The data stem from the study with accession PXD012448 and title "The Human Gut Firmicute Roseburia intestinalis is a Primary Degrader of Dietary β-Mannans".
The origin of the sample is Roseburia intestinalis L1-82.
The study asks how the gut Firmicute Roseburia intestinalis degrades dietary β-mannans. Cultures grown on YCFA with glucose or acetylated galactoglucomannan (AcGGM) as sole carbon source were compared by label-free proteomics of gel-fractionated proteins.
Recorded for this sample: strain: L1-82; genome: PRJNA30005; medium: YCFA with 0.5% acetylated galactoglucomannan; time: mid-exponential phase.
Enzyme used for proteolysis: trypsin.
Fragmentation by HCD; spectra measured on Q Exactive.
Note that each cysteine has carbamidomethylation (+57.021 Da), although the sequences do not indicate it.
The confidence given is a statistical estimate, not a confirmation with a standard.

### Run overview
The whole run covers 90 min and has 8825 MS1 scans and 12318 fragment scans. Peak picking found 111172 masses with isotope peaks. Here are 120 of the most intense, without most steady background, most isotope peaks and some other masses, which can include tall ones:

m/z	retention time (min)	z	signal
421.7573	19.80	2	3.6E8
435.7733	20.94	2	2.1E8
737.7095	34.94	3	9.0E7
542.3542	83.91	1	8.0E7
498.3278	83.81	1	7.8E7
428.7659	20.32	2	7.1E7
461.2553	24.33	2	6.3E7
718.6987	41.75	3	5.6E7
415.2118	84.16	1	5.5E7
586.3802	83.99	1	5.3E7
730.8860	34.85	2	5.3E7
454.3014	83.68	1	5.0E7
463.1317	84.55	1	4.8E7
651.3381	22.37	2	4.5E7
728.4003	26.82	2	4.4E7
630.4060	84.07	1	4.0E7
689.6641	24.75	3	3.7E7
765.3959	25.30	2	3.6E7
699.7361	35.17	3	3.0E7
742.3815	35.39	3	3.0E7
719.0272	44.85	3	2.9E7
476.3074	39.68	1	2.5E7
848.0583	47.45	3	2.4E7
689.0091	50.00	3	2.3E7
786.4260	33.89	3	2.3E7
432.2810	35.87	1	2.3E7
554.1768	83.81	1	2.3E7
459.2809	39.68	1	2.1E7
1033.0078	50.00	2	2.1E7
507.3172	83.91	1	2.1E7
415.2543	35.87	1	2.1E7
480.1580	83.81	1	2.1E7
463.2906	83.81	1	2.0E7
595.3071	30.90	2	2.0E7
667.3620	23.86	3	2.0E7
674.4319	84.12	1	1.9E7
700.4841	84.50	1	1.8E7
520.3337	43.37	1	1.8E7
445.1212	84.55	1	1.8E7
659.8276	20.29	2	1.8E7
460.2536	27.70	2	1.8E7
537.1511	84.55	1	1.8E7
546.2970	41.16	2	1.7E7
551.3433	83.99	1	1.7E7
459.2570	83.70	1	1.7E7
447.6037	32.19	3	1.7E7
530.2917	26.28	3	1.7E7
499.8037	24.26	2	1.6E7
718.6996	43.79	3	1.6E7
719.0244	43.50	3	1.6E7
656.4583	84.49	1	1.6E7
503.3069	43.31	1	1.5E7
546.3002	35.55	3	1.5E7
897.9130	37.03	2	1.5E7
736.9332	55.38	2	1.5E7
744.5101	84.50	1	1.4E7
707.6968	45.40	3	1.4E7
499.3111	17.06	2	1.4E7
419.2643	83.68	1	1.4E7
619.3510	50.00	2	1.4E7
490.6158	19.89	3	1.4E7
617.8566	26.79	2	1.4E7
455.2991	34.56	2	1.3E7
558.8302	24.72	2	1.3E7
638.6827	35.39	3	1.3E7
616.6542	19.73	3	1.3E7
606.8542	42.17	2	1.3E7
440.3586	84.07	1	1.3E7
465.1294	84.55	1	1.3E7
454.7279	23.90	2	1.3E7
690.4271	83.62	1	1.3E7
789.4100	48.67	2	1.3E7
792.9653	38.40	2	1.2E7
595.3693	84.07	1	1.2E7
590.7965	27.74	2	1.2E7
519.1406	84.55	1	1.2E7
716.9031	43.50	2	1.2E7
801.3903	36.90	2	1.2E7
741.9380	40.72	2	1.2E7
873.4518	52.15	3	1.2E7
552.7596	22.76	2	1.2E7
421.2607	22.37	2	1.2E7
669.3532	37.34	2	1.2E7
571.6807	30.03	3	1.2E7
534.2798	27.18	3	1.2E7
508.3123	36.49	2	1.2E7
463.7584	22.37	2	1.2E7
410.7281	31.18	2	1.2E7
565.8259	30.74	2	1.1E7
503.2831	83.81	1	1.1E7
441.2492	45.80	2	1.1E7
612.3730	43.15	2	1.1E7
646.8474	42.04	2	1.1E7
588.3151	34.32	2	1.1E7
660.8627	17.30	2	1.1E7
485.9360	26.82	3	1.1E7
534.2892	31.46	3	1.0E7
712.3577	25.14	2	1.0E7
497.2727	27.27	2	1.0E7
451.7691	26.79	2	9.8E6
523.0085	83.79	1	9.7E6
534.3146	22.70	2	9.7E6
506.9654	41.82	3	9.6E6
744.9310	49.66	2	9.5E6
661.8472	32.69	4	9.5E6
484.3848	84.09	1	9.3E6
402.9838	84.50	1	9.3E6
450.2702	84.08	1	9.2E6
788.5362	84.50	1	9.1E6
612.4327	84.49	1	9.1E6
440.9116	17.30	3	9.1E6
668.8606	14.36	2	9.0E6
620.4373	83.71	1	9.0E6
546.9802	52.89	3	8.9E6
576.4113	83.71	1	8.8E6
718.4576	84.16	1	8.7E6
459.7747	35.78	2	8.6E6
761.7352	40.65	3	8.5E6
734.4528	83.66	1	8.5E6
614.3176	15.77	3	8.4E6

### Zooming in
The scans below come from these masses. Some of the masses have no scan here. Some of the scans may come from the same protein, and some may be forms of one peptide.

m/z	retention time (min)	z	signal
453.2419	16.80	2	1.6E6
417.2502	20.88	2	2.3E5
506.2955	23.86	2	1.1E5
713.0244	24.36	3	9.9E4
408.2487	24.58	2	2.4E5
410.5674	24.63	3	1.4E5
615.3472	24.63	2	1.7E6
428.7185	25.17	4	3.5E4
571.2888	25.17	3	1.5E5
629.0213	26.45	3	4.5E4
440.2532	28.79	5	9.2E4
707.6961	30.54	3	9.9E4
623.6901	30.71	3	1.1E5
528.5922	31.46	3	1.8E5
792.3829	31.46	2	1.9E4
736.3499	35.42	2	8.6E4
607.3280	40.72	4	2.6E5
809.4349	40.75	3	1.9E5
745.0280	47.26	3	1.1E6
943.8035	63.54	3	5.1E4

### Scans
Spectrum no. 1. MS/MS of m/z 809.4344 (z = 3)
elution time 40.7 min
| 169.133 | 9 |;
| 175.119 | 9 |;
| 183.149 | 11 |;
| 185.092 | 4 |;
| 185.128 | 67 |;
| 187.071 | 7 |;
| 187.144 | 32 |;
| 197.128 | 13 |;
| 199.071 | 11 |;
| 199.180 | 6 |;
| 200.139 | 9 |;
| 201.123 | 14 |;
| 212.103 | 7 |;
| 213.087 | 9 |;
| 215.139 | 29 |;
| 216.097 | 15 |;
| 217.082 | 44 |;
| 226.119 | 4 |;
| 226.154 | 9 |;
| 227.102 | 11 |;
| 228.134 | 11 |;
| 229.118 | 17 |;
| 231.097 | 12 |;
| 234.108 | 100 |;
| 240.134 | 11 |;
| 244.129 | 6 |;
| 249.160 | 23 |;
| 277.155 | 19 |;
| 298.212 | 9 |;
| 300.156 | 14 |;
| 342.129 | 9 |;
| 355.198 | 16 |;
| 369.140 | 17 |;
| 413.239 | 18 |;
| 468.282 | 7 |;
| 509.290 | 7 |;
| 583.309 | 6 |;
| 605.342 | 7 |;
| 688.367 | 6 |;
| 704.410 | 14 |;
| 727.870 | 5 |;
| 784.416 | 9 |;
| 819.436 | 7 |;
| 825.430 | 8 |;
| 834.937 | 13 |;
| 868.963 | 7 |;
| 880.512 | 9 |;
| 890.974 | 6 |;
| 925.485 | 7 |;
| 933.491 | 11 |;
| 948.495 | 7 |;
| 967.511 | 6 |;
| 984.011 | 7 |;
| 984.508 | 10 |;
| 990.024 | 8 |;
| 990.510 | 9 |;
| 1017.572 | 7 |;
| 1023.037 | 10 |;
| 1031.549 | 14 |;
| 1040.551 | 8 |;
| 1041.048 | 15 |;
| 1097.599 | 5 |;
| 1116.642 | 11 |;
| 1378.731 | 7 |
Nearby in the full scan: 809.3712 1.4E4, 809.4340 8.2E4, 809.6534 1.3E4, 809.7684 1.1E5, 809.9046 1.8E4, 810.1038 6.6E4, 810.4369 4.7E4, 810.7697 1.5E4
Ions assigned: 185.092 (int. DP-CO), 185.128 (b2), 187.144 (int. LT-CO), 197.128 (int. LT-H2O), 201.123 (int. ID-CO), 213.087 (int. DP), 215.139 (int. LT), 216.097 (y2-H2O), 217.082 (y2-NH3), 227.102 (int. PE), 229.118 (int. ID), 231.097 (int. ET), 234.108 (y2), 244.129 (int. DK), 298.212 (b3), 300.156 (int. AID), 342.129 (int. DPE), 355.198 (int. PEK), 413.239 (b4), 468.282 (int. PEKI), 509.290 (b9 2+), 605.342 (int. PEKIH), 704.410 (int. PEKIHV), 868.963 (b15 2+), 880.512 (b8), 933.491 (b16 2+), 990.024 (b17 2+), 1017.572 (b9), 1031.549 (b18-H2O 2+), 1040.551 (b18 2+), 1041.048 (b18 2+ isotope), 1116.642 (b10), 1378.731 (b12)
Leading candidate: LAIDPEKIHVFDKETELTITN 0.99
From: Trehalose import ATP-binding protein SugC (sugC, A0AAQ2Z8B9)

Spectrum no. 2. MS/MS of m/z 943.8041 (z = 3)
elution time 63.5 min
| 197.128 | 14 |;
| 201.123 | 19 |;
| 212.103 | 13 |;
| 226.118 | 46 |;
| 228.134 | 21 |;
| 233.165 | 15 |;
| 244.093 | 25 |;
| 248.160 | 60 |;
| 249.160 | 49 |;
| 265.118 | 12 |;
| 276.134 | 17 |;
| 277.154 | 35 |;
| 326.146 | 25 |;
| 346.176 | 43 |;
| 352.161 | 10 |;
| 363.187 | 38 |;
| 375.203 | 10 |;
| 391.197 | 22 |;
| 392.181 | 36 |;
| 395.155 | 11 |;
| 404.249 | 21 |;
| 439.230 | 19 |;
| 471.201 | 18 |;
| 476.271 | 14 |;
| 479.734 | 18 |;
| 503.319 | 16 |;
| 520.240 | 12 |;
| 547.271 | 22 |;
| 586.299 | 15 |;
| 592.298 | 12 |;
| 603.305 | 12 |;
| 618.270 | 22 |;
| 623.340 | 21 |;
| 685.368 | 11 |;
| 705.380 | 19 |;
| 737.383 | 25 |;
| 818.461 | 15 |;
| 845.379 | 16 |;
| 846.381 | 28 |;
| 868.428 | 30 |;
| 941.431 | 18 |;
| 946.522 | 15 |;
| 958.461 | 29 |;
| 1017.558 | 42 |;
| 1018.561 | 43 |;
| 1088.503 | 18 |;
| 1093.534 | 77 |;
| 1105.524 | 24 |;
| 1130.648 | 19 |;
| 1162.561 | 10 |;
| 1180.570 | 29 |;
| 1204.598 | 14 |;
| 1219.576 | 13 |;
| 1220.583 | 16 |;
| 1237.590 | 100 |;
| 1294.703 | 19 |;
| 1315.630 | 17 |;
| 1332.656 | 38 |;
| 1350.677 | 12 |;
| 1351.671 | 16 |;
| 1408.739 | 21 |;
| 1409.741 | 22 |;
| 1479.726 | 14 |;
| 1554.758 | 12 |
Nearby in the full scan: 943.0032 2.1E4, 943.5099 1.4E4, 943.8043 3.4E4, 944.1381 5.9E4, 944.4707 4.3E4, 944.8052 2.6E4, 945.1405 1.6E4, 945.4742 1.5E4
Ions assigned: 212.103 (int. PN), 226.118 (int. PQ), 228.134 (int. NL), 244.093 (int. NE), 248.160 (y2), 249.160 (a2), 276.134 (int. AGF), 277.154 (b2), 326.146 (int. PNN), 363.187 (y3), 375.203 (int. NLF), 391.197 (b3), 439.230 (int. PNNL), 471.201 (int. PQMN), 476.271 (y4), 520.240 (b4), 547.271 (y9 2+), 586.299 (int. PNNLF), 618.270 (int. PQMNF), 623.340 (y5), 685.368 (int. PNNLFV), 737.383 (y6), 845.379 (b7), 868.428 (y7), 941.431 (b8-NH3), 958.461 (b8), 1088.503 (b9-NH3), 1093.534 (y9), 1105.524 (b9), 1162.561 (y10-H2O), 1180.570 (y10), 1204.598 (b10), 1219.576 (y11-H2O), 1220.583 (y11-H2O isotope), 1237.590 (y11), 1315.630 (b12-NH3), 1332.656 (b12), 1350.677 (y12), 1351.671 (y12 isotope), 1479.726 (b13), 1554.758 (y14)
Leading candidate: LYNEPNNLFVAGFIGSPQMNFIDTK 0.99
From: Trehalose import ATP-binding protein SugC (sugC, A0AAQ2Z8B9)

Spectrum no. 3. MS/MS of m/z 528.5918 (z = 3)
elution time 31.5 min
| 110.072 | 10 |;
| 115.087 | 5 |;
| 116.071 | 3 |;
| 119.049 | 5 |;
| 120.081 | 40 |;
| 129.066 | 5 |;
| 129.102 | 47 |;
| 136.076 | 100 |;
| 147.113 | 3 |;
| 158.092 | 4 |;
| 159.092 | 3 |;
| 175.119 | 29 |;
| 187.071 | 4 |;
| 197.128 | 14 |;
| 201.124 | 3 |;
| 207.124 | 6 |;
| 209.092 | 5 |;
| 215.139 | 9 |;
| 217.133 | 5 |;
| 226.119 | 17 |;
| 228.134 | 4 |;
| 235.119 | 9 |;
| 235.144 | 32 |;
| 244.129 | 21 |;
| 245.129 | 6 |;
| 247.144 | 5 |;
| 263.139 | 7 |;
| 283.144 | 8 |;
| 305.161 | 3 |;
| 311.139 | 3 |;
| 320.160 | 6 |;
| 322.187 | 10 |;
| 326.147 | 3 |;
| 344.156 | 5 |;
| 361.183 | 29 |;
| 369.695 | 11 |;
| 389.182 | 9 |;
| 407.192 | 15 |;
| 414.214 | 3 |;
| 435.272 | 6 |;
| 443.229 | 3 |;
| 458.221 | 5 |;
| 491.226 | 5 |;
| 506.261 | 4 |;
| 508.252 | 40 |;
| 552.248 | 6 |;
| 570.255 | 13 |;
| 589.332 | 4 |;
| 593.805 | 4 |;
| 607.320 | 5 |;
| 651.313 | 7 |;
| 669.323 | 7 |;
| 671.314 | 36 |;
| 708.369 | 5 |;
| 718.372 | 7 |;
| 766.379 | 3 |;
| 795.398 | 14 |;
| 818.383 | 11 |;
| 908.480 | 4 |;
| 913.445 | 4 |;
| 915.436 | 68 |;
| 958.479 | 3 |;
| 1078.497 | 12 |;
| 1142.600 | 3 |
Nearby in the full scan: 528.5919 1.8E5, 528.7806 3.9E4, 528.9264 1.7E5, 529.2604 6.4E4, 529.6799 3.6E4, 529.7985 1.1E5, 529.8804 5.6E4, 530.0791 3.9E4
Ions assigned: 120.081 (imm. F), 136.076 (imm. Y), 158.092 (y1-NH3), 175.119 (y1), 187.071 (int. GE), 235.144 (a2), 244.129 (int. DK), 245.129 (b2-H2O), 263.139 (b2), 283.144 (int. FY-CO), 311.139 (int. FY), 344.156 (y3-NH3), 361.183 (y3), 407.192 (int. YDK), 458.221 (y7 2+), 491.226 (y4-NH3), 506.261 (b4), 508.252 (y4), 570.255 (int. YDKY), 651.313 (b5-H2O), 669.323 (b5), 671.314 (y5), 766.379 (b6), 818.383 (y6), 913.445 (b7), 915.436 (y7), 1078.497 (y8)
Leading candidate: VYDKYPFYFGER 0.99
From: Cytidylate kinase (cmk_7, C7G862)

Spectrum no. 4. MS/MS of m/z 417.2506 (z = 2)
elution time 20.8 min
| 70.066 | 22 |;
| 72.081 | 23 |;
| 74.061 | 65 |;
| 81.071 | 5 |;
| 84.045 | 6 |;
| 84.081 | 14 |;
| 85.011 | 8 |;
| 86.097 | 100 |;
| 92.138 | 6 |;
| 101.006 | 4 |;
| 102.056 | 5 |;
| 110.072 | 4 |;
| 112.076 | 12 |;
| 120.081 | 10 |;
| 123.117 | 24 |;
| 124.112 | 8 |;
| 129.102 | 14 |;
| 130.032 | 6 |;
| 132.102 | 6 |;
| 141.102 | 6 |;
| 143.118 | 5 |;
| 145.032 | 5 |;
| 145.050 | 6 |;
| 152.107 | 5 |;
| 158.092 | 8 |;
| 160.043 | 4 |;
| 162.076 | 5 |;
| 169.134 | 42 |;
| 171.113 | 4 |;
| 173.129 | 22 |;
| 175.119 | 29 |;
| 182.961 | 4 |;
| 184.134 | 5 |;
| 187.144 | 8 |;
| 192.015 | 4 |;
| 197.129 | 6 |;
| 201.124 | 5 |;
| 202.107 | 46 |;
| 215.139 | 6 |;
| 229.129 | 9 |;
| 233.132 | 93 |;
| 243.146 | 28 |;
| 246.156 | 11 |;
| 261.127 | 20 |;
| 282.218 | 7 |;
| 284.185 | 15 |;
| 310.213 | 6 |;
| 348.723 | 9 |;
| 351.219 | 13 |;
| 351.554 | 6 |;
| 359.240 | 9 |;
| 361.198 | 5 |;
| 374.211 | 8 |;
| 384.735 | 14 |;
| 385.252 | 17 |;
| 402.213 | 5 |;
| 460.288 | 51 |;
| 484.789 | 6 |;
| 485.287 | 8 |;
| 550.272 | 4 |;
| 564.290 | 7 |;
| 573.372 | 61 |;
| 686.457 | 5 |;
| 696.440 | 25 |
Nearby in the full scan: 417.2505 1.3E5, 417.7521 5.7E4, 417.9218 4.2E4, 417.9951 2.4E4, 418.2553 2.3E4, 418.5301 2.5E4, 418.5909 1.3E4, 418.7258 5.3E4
Ions assigned: 74.061 (imm. T), 86.097 (imm. L/I), 158.092 (y1-NH3), 175.119 (y1), 197.129 (b2-CH4SO), 229.129 (y2-NH3), 233.132 (a2), 246.156 (y2), 261.127 (b2), 310.213 (b3-CH4SO), 359.240 (y3), 374.211 (b3), 385.252 (precursor-CH4SO 2+), 460.288 (y4), 573.372 (y5), 686.457 (y6)
Leading candidate: M[Oxidation]IITIAR 0.99
From: Cytidylate kinase (cmk_7, C7G862)

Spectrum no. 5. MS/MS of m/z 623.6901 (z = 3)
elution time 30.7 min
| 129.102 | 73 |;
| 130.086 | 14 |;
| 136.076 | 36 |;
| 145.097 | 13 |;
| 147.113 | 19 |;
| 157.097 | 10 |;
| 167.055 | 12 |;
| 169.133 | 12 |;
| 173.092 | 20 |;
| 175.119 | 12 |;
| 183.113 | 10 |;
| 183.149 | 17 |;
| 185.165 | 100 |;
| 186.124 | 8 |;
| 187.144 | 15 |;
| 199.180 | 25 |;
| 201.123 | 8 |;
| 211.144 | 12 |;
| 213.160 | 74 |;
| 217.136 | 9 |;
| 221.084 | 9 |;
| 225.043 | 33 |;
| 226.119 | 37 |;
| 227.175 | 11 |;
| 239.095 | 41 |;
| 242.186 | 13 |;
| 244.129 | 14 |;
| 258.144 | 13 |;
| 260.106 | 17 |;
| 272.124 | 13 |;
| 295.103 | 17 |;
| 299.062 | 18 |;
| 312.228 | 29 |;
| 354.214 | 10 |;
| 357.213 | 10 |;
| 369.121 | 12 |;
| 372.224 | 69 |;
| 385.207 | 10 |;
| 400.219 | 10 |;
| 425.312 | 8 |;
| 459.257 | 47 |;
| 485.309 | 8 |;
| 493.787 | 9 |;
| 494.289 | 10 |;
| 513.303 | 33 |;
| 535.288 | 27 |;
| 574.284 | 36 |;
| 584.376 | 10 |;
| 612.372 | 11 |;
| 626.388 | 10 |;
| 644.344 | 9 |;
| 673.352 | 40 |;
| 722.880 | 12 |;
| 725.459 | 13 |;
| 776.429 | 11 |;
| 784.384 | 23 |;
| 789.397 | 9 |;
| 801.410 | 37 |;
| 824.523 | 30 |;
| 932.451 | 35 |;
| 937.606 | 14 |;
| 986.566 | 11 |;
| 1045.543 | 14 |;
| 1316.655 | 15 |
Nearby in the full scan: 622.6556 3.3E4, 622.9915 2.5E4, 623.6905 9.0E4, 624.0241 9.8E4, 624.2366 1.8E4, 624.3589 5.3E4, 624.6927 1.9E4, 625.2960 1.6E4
Ions assigned: 129.102 (y1-H2O), 130.086 (y1-NH3), 147.113 (y1), 157.097 (int. GV), 185.165 (a2), 213.160 (b2), 226.119 (int. PQ), 242.186 (int. LK), 244.129 (int. KD), 258.144 (y2-NH3), 260.106 (int. MQ), 272.124 (int. DGV), 312.228 (b3), 354.214 (y3-H2O), 357.213 (int. LKD), 372.224 (y3), 385.207 (int. DGVI), 400.219 (int. KDGV), 425.312 (b4), 459.257 (y4), 574.284 (y5), 673.352 (y6), 722.880 (y13 2+), 725.459 (b7), 784.384 (y7-NH3), 801.410 (y7), 824.523 (b8), 932.451 (y8), 937.606 (b9), 1045.543 (y9), 1316.655 (y12)
Leading candidate: IVVLKDGVIMQVDSPQK 0.99
From: Trehalose import ATP-binding protein SugC (sugC, A0AAQ2Z8B9)

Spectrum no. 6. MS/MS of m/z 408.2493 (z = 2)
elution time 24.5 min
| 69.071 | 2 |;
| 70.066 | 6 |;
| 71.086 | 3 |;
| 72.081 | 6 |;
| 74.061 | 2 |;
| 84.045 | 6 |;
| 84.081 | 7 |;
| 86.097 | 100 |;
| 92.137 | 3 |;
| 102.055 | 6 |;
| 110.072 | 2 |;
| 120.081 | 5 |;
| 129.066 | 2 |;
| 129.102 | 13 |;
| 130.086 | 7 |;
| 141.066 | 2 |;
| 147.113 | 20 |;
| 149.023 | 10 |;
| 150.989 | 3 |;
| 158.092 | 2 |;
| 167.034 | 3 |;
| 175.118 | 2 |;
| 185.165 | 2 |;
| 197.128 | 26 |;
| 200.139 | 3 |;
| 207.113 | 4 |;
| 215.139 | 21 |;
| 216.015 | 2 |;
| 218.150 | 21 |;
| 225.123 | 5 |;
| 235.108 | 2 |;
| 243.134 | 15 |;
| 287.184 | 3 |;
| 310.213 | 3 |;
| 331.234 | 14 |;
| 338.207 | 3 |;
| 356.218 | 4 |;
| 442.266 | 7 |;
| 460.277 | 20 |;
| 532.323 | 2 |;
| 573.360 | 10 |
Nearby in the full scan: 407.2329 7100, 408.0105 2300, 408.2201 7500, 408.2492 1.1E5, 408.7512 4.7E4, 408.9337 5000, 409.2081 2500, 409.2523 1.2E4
Ions assigned: 84.045 (imm. E-H2O), 84.081 (imm. K-NH3), 86.097 (imm. L/I), 102.055 (a1), 129.102 (y1-H2O), 130.086 (y1-NH3), 147.113 (y1), 200.139 (y2-H2O), 215.139 (a2), 218.150 (y2), 225.123 (b2-H2O), 243.134 (b2), 287.184 (y5 2+), 331.234 (y3), 338.207 (b3-H2O), 356.218 (b3), 442.266 (y4-H2O), 460.277 (y4), 573.360 (y5)
Leading candidate: ELIELAK 0.98
From: Cytidylate kinase (cmk_7, C7G862)

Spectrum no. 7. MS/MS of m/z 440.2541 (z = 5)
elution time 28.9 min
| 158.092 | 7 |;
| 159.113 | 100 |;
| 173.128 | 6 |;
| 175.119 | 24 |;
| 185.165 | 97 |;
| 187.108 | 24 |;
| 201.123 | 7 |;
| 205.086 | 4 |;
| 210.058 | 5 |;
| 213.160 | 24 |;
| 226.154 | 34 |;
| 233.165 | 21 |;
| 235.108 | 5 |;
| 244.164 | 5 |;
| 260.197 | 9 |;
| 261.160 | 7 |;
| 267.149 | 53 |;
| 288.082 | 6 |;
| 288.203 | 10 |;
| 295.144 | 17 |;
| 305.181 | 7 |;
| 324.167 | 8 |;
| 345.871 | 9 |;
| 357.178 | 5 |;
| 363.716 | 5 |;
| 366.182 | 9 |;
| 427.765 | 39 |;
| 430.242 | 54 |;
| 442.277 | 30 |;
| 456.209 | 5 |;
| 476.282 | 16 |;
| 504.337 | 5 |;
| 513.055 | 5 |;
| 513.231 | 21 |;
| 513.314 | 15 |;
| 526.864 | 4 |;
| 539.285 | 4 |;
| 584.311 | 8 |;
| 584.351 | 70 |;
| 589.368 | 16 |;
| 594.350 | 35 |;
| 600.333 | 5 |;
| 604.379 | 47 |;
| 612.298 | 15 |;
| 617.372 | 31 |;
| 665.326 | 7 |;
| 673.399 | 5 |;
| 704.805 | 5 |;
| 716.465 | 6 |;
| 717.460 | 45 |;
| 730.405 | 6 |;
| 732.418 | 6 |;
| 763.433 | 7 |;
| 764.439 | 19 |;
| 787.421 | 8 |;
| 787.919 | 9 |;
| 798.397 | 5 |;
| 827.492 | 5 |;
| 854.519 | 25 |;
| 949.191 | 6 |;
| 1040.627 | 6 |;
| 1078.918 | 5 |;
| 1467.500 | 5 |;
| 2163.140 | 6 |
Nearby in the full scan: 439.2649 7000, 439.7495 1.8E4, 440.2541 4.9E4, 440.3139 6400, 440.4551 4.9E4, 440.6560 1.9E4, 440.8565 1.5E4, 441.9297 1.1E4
Ions assigned: none made
Leading candidate: none found

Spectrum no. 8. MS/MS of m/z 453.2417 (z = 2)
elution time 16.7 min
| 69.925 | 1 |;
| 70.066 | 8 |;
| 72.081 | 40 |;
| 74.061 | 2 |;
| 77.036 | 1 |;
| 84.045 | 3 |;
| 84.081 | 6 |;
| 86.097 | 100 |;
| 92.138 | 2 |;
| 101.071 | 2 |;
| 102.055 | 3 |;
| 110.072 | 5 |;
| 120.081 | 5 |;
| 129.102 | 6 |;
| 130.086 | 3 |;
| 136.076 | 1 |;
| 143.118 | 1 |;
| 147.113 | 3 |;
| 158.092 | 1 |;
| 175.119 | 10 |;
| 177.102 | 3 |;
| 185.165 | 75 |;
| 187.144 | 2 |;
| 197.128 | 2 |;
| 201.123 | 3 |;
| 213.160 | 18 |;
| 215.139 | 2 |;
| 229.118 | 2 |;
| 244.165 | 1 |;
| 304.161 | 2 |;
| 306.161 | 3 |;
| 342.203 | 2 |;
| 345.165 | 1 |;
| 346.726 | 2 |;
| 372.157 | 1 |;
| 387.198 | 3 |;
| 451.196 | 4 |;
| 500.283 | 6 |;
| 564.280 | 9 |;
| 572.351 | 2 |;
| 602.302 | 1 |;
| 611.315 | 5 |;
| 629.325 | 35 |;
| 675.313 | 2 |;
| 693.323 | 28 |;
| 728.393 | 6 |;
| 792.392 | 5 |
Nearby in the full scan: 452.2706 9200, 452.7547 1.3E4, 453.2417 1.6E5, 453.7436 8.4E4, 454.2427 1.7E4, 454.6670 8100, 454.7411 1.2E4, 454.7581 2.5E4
Ions assigned: 72.081 (imm. V), 84.045 (imm. E-H2O), 86.097 (imm. L/I), 102.055 (imm. E), 158.092 (y1-NH3), 175.119 (y1), 185.165 (a2), 201.123 (int. VE-CO), 213.160 (b2), 229.118 (int. VE), 304.161 (y2), 342.203 (b3), 387.198 (y3-CH4SO), 451.196 (y3), 500.283 (y4-CH4SO), 564.280 (y4), 629.325 (y5-CH4SO), 675.313 (y5-H2O), 693.323 (y5), 728.393 (y6-CH4SO), 792.392 (y6)
Leading candidate: LVEIM[Oxidation]ER 0.99
From: Small ribosomal subunit protein uS17 (rpsQ, C7GCZ6)

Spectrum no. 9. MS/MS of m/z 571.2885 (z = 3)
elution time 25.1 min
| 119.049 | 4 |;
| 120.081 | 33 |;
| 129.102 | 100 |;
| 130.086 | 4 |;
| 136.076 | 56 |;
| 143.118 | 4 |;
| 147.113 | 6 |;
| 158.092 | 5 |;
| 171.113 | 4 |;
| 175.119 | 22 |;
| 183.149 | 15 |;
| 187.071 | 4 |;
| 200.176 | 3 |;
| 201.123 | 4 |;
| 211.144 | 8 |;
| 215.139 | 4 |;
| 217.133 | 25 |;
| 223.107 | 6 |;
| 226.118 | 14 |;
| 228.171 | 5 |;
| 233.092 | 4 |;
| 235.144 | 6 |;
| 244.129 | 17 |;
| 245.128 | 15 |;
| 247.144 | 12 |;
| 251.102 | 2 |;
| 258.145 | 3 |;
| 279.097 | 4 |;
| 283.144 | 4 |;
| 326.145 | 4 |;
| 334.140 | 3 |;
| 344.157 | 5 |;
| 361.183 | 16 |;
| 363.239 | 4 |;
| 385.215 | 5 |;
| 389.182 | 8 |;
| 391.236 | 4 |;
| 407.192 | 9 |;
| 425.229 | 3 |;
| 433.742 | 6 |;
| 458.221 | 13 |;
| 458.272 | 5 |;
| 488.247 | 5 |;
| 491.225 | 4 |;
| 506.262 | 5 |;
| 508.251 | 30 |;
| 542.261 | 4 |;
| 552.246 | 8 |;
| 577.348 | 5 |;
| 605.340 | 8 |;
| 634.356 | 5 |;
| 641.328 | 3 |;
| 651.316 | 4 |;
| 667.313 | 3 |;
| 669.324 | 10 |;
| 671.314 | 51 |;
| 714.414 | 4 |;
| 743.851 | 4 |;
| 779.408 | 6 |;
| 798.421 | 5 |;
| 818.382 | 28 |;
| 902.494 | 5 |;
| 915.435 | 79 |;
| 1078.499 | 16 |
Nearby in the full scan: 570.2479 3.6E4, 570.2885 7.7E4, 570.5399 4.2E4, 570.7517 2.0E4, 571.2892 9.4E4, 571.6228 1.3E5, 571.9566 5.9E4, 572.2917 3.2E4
Compared with scan 3, the neutral mass is about 128.09 Da heavier. Recurring here: that scan's y1, y3, y4, y5, y6, y7, y7 2+ and y8. Shifted by that mass: that scan's b2 to 391.236 (b3 here), b4 to 634.356 (b5 here).
Ions assigned: 120.081 (imm. F), 136.076 (imm. Y), 158.092 (y1-NH3), 175.119 (y1), 187.071 (int. GE), 200.176 (a2), 211.144 (b2-NH3), 217.133 (int. PF-CO), 228.171 (b2), 244.129 (int. DK), 245.128 (int. PF), 251.102 (int. YD-CO), 279.097 (int. YD), 334.140 (int. FGE), 344.157 (y3-NH3), 361.183 (y3), 363.239 (a3), 391.236 (b3), 407.192 (int. YDK), 458.221 (y7 2+), 488.247 (b4-H2O), 491.225 (y4-NH3), 506.262 (b4), 508.251 (y4), 634.356 (b5), 671.314 (y5), 779.408 (b6-H2O), 818.382 (y6), 915.435 (y7), 1078.499 (y8)
Leading candidate: KVYDKYPFYFGER 0.99
From: Cytidylate kinase (cmk_7, C7G862)

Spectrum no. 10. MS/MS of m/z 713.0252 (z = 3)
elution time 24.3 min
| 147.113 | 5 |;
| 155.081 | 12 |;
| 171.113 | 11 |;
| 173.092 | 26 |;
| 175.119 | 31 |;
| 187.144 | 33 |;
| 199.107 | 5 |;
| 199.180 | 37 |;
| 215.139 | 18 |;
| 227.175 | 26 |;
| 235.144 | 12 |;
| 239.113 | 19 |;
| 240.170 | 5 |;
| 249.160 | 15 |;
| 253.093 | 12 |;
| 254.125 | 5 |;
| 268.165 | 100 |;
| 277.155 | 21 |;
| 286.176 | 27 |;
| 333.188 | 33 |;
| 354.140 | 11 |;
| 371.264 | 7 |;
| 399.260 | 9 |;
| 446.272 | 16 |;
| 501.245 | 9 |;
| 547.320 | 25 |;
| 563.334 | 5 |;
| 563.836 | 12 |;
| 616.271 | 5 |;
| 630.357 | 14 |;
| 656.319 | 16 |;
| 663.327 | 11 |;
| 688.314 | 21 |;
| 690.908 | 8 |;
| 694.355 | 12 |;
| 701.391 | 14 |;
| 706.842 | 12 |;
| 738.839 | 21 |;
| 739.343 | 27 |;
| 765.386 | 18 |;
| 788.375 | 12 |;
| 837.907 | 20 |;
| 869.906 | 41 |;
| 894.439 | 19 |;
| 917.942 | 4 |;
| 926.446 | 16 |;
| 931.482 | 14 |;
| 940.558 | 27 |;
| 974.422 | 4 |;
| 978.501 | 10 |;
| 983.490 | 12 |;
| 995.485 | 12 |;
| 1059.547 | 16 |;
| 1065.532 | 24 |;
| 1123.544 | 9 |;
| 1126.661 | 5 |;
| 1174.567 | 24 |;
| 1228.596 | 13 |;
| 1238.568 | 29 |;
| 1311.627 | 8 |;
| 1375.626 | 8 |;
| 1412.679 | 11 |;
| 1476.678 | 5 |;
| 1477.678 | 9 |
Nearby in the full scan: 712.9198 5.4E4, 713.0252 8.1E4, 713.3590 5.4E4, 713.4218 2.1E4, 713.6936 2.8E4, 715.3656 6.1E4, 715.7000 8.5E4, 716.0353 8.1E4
Ions assigned: 155.081 (b2-H2O), 171.113 (int. LG), 173.092 (b2), 175.119 (y1), 187.144 (int. TI-CO), 199.180 (int. II-CO), 215.139 (int. TI), 227.175 (int. II), 239.113 (int. TH), 249.160 (int. IY-CO), 253.093 (int. HD), 268.165 (b3-H2O), 277.155 (int. IY), 286.176 (b3), 333.188 (y3), 354.140 (int. THD), 371.264 (a4), 399.260 (b4), 446.272 (y4), 501.245 (int. YVTH), 547.320 (y5), 630.357 (y6-CH4SO), 656.319 (y12-CH4SO 2+), 688.314 (y12 2+), 694.355 (y6), 701.391 (y7-CH4SO), 706.842 (y13-CH4SO 2+), 738.839 (y13 2+), 739.343 (y13 2+ isotope), 765.386 (y7), 788.375 (y14 2+), 837.907 (y15-CH4SO 2+), 869.906 (y15 2+), 894.439 (y8), 917.942 (y16-NH3 2+), 926.446 (y16 2+), 931.482 (y9-CH4SO), 995.485 (y9), 1059.547 (y10-CH4SO), 1123.544 (y10), 1174.567 (y11-CH4SO), 1238.568 (y11), 1311.627 (y12-CH4SO), 1375.626 (y12), 1412.679 (y13-CH4SO), 1476.678 (y13), 1477.678 (y13 isotope)
Leading candidate: ATIIYVTHDQTEAM[Oxidation]TLGTR 0.99
From: Trehalose import ATP-binding protein SugC (sugC, A0AAQ2Z8B9)

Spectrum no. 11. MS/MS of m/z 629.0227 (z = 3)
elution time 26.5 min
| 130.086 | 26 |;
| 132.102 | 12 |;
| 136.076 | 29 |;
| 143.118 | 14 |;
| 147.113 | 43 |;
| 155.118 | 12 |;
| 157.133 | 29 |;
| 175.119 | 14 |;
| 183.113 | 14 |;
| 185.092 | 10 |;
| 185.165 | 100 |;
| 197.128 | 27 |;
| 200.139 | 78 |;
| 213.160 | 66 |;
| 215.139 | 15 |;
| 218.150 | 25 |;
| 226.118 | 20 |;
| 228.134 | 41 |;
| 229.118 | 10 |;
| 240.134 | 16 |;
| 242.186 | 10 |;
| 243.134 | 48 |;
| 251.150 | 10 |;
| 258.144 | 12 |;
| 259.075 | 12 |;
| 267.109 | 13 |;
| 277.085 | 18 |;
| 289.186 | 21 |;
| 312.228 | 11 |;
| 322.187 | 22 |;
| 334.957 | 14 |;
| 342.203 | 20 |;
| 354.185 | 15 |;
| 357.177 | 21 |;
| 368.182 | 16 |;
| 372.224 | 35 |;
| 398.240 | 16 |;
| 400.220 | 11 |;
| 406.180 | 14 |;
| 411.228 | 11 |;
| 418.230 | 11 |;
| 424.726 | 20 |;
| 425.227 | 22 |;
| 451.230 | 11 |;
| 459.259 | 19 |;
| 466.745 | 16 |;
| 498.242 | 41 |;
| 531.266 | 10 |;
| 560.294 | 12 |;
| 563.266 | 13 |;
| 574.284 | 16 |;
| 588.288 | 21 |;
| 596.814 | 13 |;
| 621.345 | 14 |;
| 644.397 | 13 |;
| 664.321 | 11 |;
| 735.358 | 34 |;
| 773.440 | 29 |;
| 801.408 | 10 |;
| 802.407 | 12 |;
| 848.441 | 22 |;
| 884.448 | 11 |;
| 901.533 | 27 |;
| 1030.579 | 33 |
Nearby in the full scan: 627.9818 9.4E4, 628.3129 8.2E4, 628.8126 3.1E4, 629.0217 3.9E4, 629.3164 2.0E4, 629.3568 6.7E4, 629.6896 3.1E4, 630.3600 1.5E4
Against scan 5, this peptide measures about 16.00 Da heavier. Shared peaks include that scan's b2, b3, y1, y3, y4, y5 and y7.
Ions assigned: 130.086 (y1-NH3), 147.113 (y1), 185.165 (a2), 213.160 (b2), 258.144 (y2-NH3), 312.228 (b3), 372.224 (y3), 400.220 (int. KDGV), 459.259 (y4), 531.266 (y9 2+), 574.284 (y5), 801.408 (y7), 884.448 (y8-CH4SO)
Leading candidate: IVVLKDGVIM[Oxidation]QVDSPQK 0.99
From: Trehalose import ATP-binding protein SugC (sugC, A0AAQ2Z8B9)

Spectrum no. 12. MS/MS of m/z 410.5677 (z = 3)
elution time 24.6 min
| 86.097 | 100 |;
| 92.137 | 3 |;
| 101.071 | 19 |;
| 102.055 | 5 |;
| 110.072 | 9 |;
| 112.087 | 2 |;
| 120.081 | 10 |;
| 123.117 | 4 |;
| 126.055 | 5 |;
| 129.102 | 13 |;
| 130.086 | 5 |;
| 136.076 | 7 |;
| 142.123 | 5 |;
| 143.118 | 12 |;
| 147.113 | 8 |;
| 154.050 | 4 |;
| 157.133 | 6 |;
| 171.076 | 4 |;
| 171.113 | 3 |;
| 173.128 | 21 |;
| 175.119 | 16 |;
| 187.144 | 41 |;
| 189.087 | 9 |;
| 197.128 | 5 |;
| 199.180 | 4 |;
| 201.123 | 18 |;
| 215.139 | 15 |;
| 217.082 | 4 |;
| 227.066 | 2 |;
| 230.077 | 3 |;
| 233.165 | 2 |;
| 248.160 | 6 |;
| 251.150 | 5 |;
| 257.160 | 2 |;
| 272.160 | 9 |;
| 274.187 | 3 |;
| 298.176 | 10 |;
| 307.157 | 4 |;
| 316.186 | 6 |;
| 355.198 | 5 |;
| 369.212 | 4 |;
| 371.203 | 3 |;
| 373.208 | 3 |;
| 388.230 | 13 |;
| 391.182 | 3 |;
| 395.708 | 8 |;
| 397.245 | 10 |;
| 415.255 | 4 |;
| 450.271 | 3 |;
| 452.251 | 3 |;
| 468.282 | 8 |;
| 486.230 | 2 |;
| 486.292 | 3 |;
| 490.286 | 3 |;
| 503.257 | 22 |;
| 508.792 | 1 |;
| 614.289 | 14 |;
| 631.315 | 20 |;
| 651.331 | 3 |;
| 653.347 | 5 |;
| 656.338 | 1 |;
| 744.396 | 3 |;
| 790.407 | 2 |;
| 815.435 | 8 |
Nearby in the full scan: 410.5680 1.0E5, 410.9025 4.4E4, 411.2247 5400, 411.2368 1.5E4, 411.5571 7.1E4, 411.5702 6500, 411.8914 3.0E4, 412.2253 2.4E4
Ions assigned: 86.097 (imm. L/I), 101.071 (imm. Q), 112.087 (imm. R-NH3), 143.118 (int. VA-CO), 171.113 (int. VA), 173.128 (int. TV-CO), 175.119 (y1), 187.144 (a2), 197.128 (b2-H2O), 201.123 (int. TV), 215.139 (b2), 230.077 (int. DN), 257.160 (y2-NH3), 272.160 (int. TVA), 274.187 (y2), 298.176 (b3-H2O), 307.157 (y5-H2O 2+), 316.186 (b3), 371.203 (y3-NH3), 388.230 (y3), 397.245 (b4-H2O), 415.255 (b4), 468.282 (b5-H2O), 486.230 (y4-NH3), 486.292 (b5), 503.257 (y4), 614.289 (y5-NH3), 631.315 (y5), 744.396 (y6), 815.435 (y7)
Leading candidate: TITVAIQDNVR 0.99
From: Small ribosomal subunit protein uS17 (rpsQ, C7GCZ6)

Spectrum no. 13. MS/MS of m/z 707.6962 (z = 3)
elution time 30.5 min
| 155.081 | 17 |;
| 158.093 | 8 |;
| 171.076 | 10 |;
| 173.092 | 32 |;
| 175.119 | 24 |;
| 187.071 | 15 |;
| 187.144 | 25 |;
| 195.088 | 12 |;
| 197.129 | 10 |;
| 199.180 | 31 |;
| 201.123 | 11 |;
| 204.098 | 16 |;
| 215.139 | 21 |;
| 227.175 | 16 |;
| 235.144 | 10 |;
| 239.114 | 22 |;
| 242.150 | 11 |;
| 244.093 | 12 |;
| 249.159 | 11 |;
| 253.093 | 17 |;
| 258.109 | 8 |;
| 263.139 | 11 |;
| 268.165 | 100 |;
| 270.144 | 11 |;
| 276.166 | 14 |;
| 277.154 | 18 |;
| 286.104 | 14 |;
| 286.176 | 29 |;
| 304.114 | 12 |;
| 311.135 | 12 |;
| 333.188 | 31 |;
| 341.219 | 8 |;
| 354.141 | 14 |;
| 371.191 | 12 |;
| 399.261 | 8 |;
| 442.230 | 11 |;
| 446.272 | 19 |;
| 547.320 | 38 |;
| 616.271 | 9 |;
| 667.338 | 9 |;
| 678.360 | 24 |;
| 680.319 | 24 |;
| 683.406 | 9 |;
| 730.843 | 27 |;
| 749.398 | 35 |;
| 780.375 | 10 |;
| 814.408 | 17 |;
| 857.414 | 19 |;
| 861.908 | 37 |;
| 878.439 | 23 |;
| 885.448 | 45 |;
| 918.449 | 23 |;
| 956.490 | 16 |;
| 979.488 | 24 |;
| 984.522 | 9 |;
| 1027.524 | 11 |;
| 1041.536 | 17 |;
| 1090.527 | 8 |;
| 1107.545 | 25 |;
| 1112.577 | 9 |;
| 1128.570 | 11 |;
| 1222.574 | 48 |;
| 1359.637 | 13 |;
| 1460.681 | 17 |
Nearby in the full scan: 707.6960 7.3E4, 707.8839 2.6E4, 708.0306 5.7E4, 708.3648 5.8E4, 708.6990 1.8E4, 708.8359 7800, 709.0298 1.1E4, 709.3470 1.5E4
Compared with scan 10, the neutral mass is about 15.99 Da lighter. The peaks in common include that scan's b2, b3, b4, y1, y3, y4 and y5. Shifted by that mass: that scan's y6 to 678.360, y7 to 749.398, y8 to 878.439, y9 to 979.488, y10 to 1107.545.
Ions assigned: 155.081 (b2-H2O), 158.093 (y1-NH3), 173.092 (b2), 175.119 (y1), 187.144 (int. TI-CO), 197.129 (int. TI-H2O), 199.180 (int. II-CO), 201.123 (int. VT), 215.139 (int. TI), 227.175 (int. II), 235.144 (int. YV-CO), 239.114 (int. TH), 244.093 (int. DQ), 249.159 (int. IY-CO), 253.093 (int. HD), 263.139 (int. YV), 268.165 (b3-H2O), 276.166 (y2), 277.154 (int. IY), 286.176 (b3), 333.188 (y3), 354.141 (int. THD), 399.261 (b4), 446.272 (y4), 547.320 (y5), 678.360 (y6), 680.319 (y12 2+), 730.843 (y13 2+), 749.398 (y7), 780.375 (y14 2+), 861.908 (y15 2+), 878.439 (y8), 918.449 (y16 2+), 979.488 (y9), 1090.527 (y10-NH3), 1107.545 (y10), 1222.574 (y11), 1359.637 (y12), 1460.681 (y13)
Leading candidate: ATIIYVTHDQTEAMTLGTR 0.99
From: Trehalose import ATP-binding protein SugC (sugC, A0AAQ2Z8B9)

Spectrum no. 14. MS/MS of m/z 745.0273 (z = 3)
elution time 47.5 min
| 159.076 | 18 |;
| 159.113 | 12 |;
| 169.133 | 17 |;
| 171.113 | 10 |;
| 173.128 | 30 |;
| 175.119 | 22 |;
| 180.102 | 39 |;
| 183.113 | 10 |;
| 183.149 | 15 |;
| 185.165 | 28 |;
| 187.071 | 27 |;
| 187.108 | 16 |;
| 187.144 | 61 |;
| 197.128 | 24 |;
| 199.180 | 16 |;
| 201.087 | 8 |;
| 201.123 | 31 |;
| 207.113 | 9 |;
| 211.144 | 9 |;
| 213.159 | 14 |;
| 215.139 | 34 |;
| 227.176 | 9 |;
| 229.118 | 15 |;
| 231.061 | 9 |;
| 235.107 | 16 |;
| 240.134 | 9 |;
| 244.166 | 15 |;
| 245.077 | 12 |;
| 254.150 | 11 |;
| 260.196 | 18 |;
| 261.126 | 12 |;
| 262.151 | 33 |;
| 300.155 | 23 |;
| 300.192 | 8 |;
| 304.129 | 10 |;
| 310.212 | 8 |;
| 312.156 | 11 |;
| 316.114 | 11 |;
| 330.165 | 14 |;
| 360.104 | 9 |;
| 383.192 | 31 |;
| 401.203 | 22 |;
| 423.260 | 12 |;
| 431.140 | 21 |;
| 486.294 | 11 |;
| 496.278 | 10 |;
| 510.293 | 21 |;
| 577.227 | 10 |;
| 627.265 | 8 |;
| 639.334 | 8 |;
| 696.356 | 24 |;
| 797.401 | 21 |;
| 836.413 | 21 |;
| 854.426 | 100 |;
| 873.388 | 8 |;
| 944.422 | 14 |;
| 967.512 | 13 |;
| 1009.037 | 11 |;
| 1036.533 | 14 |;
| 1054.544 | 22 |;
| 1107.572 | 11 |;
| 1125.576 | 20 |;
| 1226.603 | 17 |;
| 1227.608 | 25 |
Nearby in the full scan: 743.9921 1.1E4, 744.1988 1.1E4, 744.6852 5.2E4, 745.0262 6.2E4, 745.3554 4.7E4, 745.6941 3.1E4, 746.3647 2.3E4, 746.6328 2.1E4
Ions assigned: none made
Leading candidate: no confident match

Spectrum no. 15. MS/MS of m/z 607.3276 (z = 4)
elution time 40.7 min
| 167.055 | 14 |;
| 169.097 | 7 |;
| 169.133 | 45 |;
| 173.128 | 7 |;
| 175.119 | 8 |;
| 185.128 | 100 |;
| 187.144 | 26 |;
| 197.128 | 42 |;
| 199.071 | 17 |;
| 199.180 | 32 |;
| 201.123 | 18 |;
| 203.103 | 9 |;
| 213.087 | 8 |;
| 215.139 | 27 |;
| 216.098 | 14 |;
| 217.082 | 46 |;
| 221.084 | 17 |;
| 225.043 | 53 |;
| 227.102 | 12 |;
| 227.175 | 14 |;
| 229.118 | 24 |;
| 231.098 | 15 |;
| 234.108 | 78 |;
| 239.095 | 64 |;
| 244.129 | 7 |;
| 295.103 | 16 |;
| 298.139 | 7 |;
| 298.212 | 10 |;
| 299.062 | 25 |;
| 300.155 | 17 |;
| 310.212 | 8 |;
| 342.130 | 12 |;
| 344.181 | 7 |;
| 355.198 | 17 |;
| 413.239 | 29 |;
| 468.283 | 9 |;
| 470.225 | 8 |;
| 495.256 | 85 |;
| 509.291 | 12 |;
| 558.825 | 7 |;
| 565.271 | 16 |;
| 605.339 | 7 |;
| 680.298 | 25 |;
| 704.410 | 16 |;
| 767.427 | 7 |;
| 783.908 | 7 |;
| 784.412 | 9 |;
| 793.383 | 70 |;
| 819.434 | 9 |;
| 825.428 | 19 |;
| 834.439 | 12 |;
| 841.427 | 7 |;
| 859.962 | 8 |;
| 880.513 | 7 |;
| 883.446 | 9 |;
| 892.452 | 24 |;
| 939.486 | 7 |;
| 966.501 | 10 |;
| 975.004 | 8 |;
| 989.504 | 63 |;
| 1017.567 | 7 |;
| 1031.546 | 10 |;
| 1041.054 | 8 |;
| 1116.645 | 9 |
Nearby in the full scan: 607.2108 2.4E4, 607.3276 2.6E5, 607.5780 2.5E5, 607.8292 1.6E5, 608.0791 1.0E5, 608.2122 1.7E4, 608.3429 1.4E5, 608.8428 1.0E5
The same neutral mass as scan 1, at another charge and at about the same time. Shared peaks include scan 1's b2, b3, b4, b8, b9, b9 2+, b10 and y2.
Ions assigned: 185.128 (b2), 216.098 (y2-H2O), 217.082 (y2-NH3), 234.108 (y2), 298.212 (b3), 300.155 (int. AID), 342.130 (int. DPE), 344.181 (int. TEL), 355.198 (int. PEK), 413.239 (b4), 468.283 (int. PEKI), 470.225 (int. DPEK), 509.291 (b9 2+), 558.825 (b10 2+), 605.339 (int. PEKIH), 704.410 (int. PEKIHV), 767.427 (b7), 859.962 (b15-H2O 2+), 880.513 (b8), 1017.567 (b9), 1031.546 (b18-H2O 2+), 1116.645 (b10)
Leading candidate: LAIDPEKIHVFDKETELTITN 0.90
From: Trehalose import ATP-binding protein SugC (sugC, A0AAQ2Z8B9)

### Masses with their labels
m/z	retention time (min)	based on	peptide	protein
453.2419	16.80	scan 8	LVEIM[Oxidation]ER	rpsQ
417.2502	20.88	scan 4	M[Oxidation]IITIAR	Cytidylate kinase (C7G862)
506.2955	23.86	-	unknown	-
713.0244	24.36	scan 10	ATIIYVTHDQTEAM[Oxidation]TLGTR	sugC
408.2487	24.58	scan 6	ELIELAK	Cytidylate kinase (C7G862)
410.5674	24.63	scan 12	TITVAIQDNVR	rpsQ
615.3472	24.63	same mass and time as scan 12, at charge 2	TITVAIQDNVR	rpsQ
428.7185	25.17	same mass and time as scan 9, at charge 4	KVYDKYPFYFGER	Cytidylate kinase (C7G862)
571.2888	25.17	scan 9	KVYDKYPFYFGER	Cytidylate kinase (C7G862)
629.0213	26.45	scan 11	IVVLKDGVIM[Oxidation]QVDSPQK	sugC
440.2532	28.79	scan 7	unknown	-
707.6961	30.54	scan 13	ATIIYVTHDQTEAMTLGTR	sugC
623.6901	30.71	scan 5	IVVLKDGVIMQVDSPQK	sugC
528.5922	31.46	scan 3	VYDKYPFYFGER	Cytidylate kinase (C7G862)
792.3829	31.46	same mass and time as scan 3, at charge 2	VYDKYPFYFGER	Cytidylate kinase (C7G862)
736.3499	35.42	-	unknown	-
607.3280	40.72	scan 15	LAIDPEKIHVFDKETELTITN	sugC
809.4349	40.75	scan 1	LAIDPEKIHVFDKETELTITN	sugC
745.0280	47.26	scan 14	unknown	-
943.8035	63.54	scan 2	LYNEPNNLFVAGFIGSPQMNFIDTK	sugC

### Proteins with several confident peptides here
- Scans 1, 2, 5, 10, 11, 13 and 15: 4 peptides of Trehalose import ATP-binding protein SugC (sugC, A0AAQ2Z8B9). These scans cover residues 186-246 and 350-370 of its 370 residues.
- Scans 3, 4, 6 and 9: 4 peptides of Cytidylate kinase (cmk_7, C7G862). These scans cover residues 1-7, 33-39 and 42-54 of its 190 residues.
- Scans 8 and 12: 2 peptides of Small ribosomal subunit protein uS17 (rpsQ, C7GCZ6). These scans cover residues 22-32 and 77-83 of its 85 residues.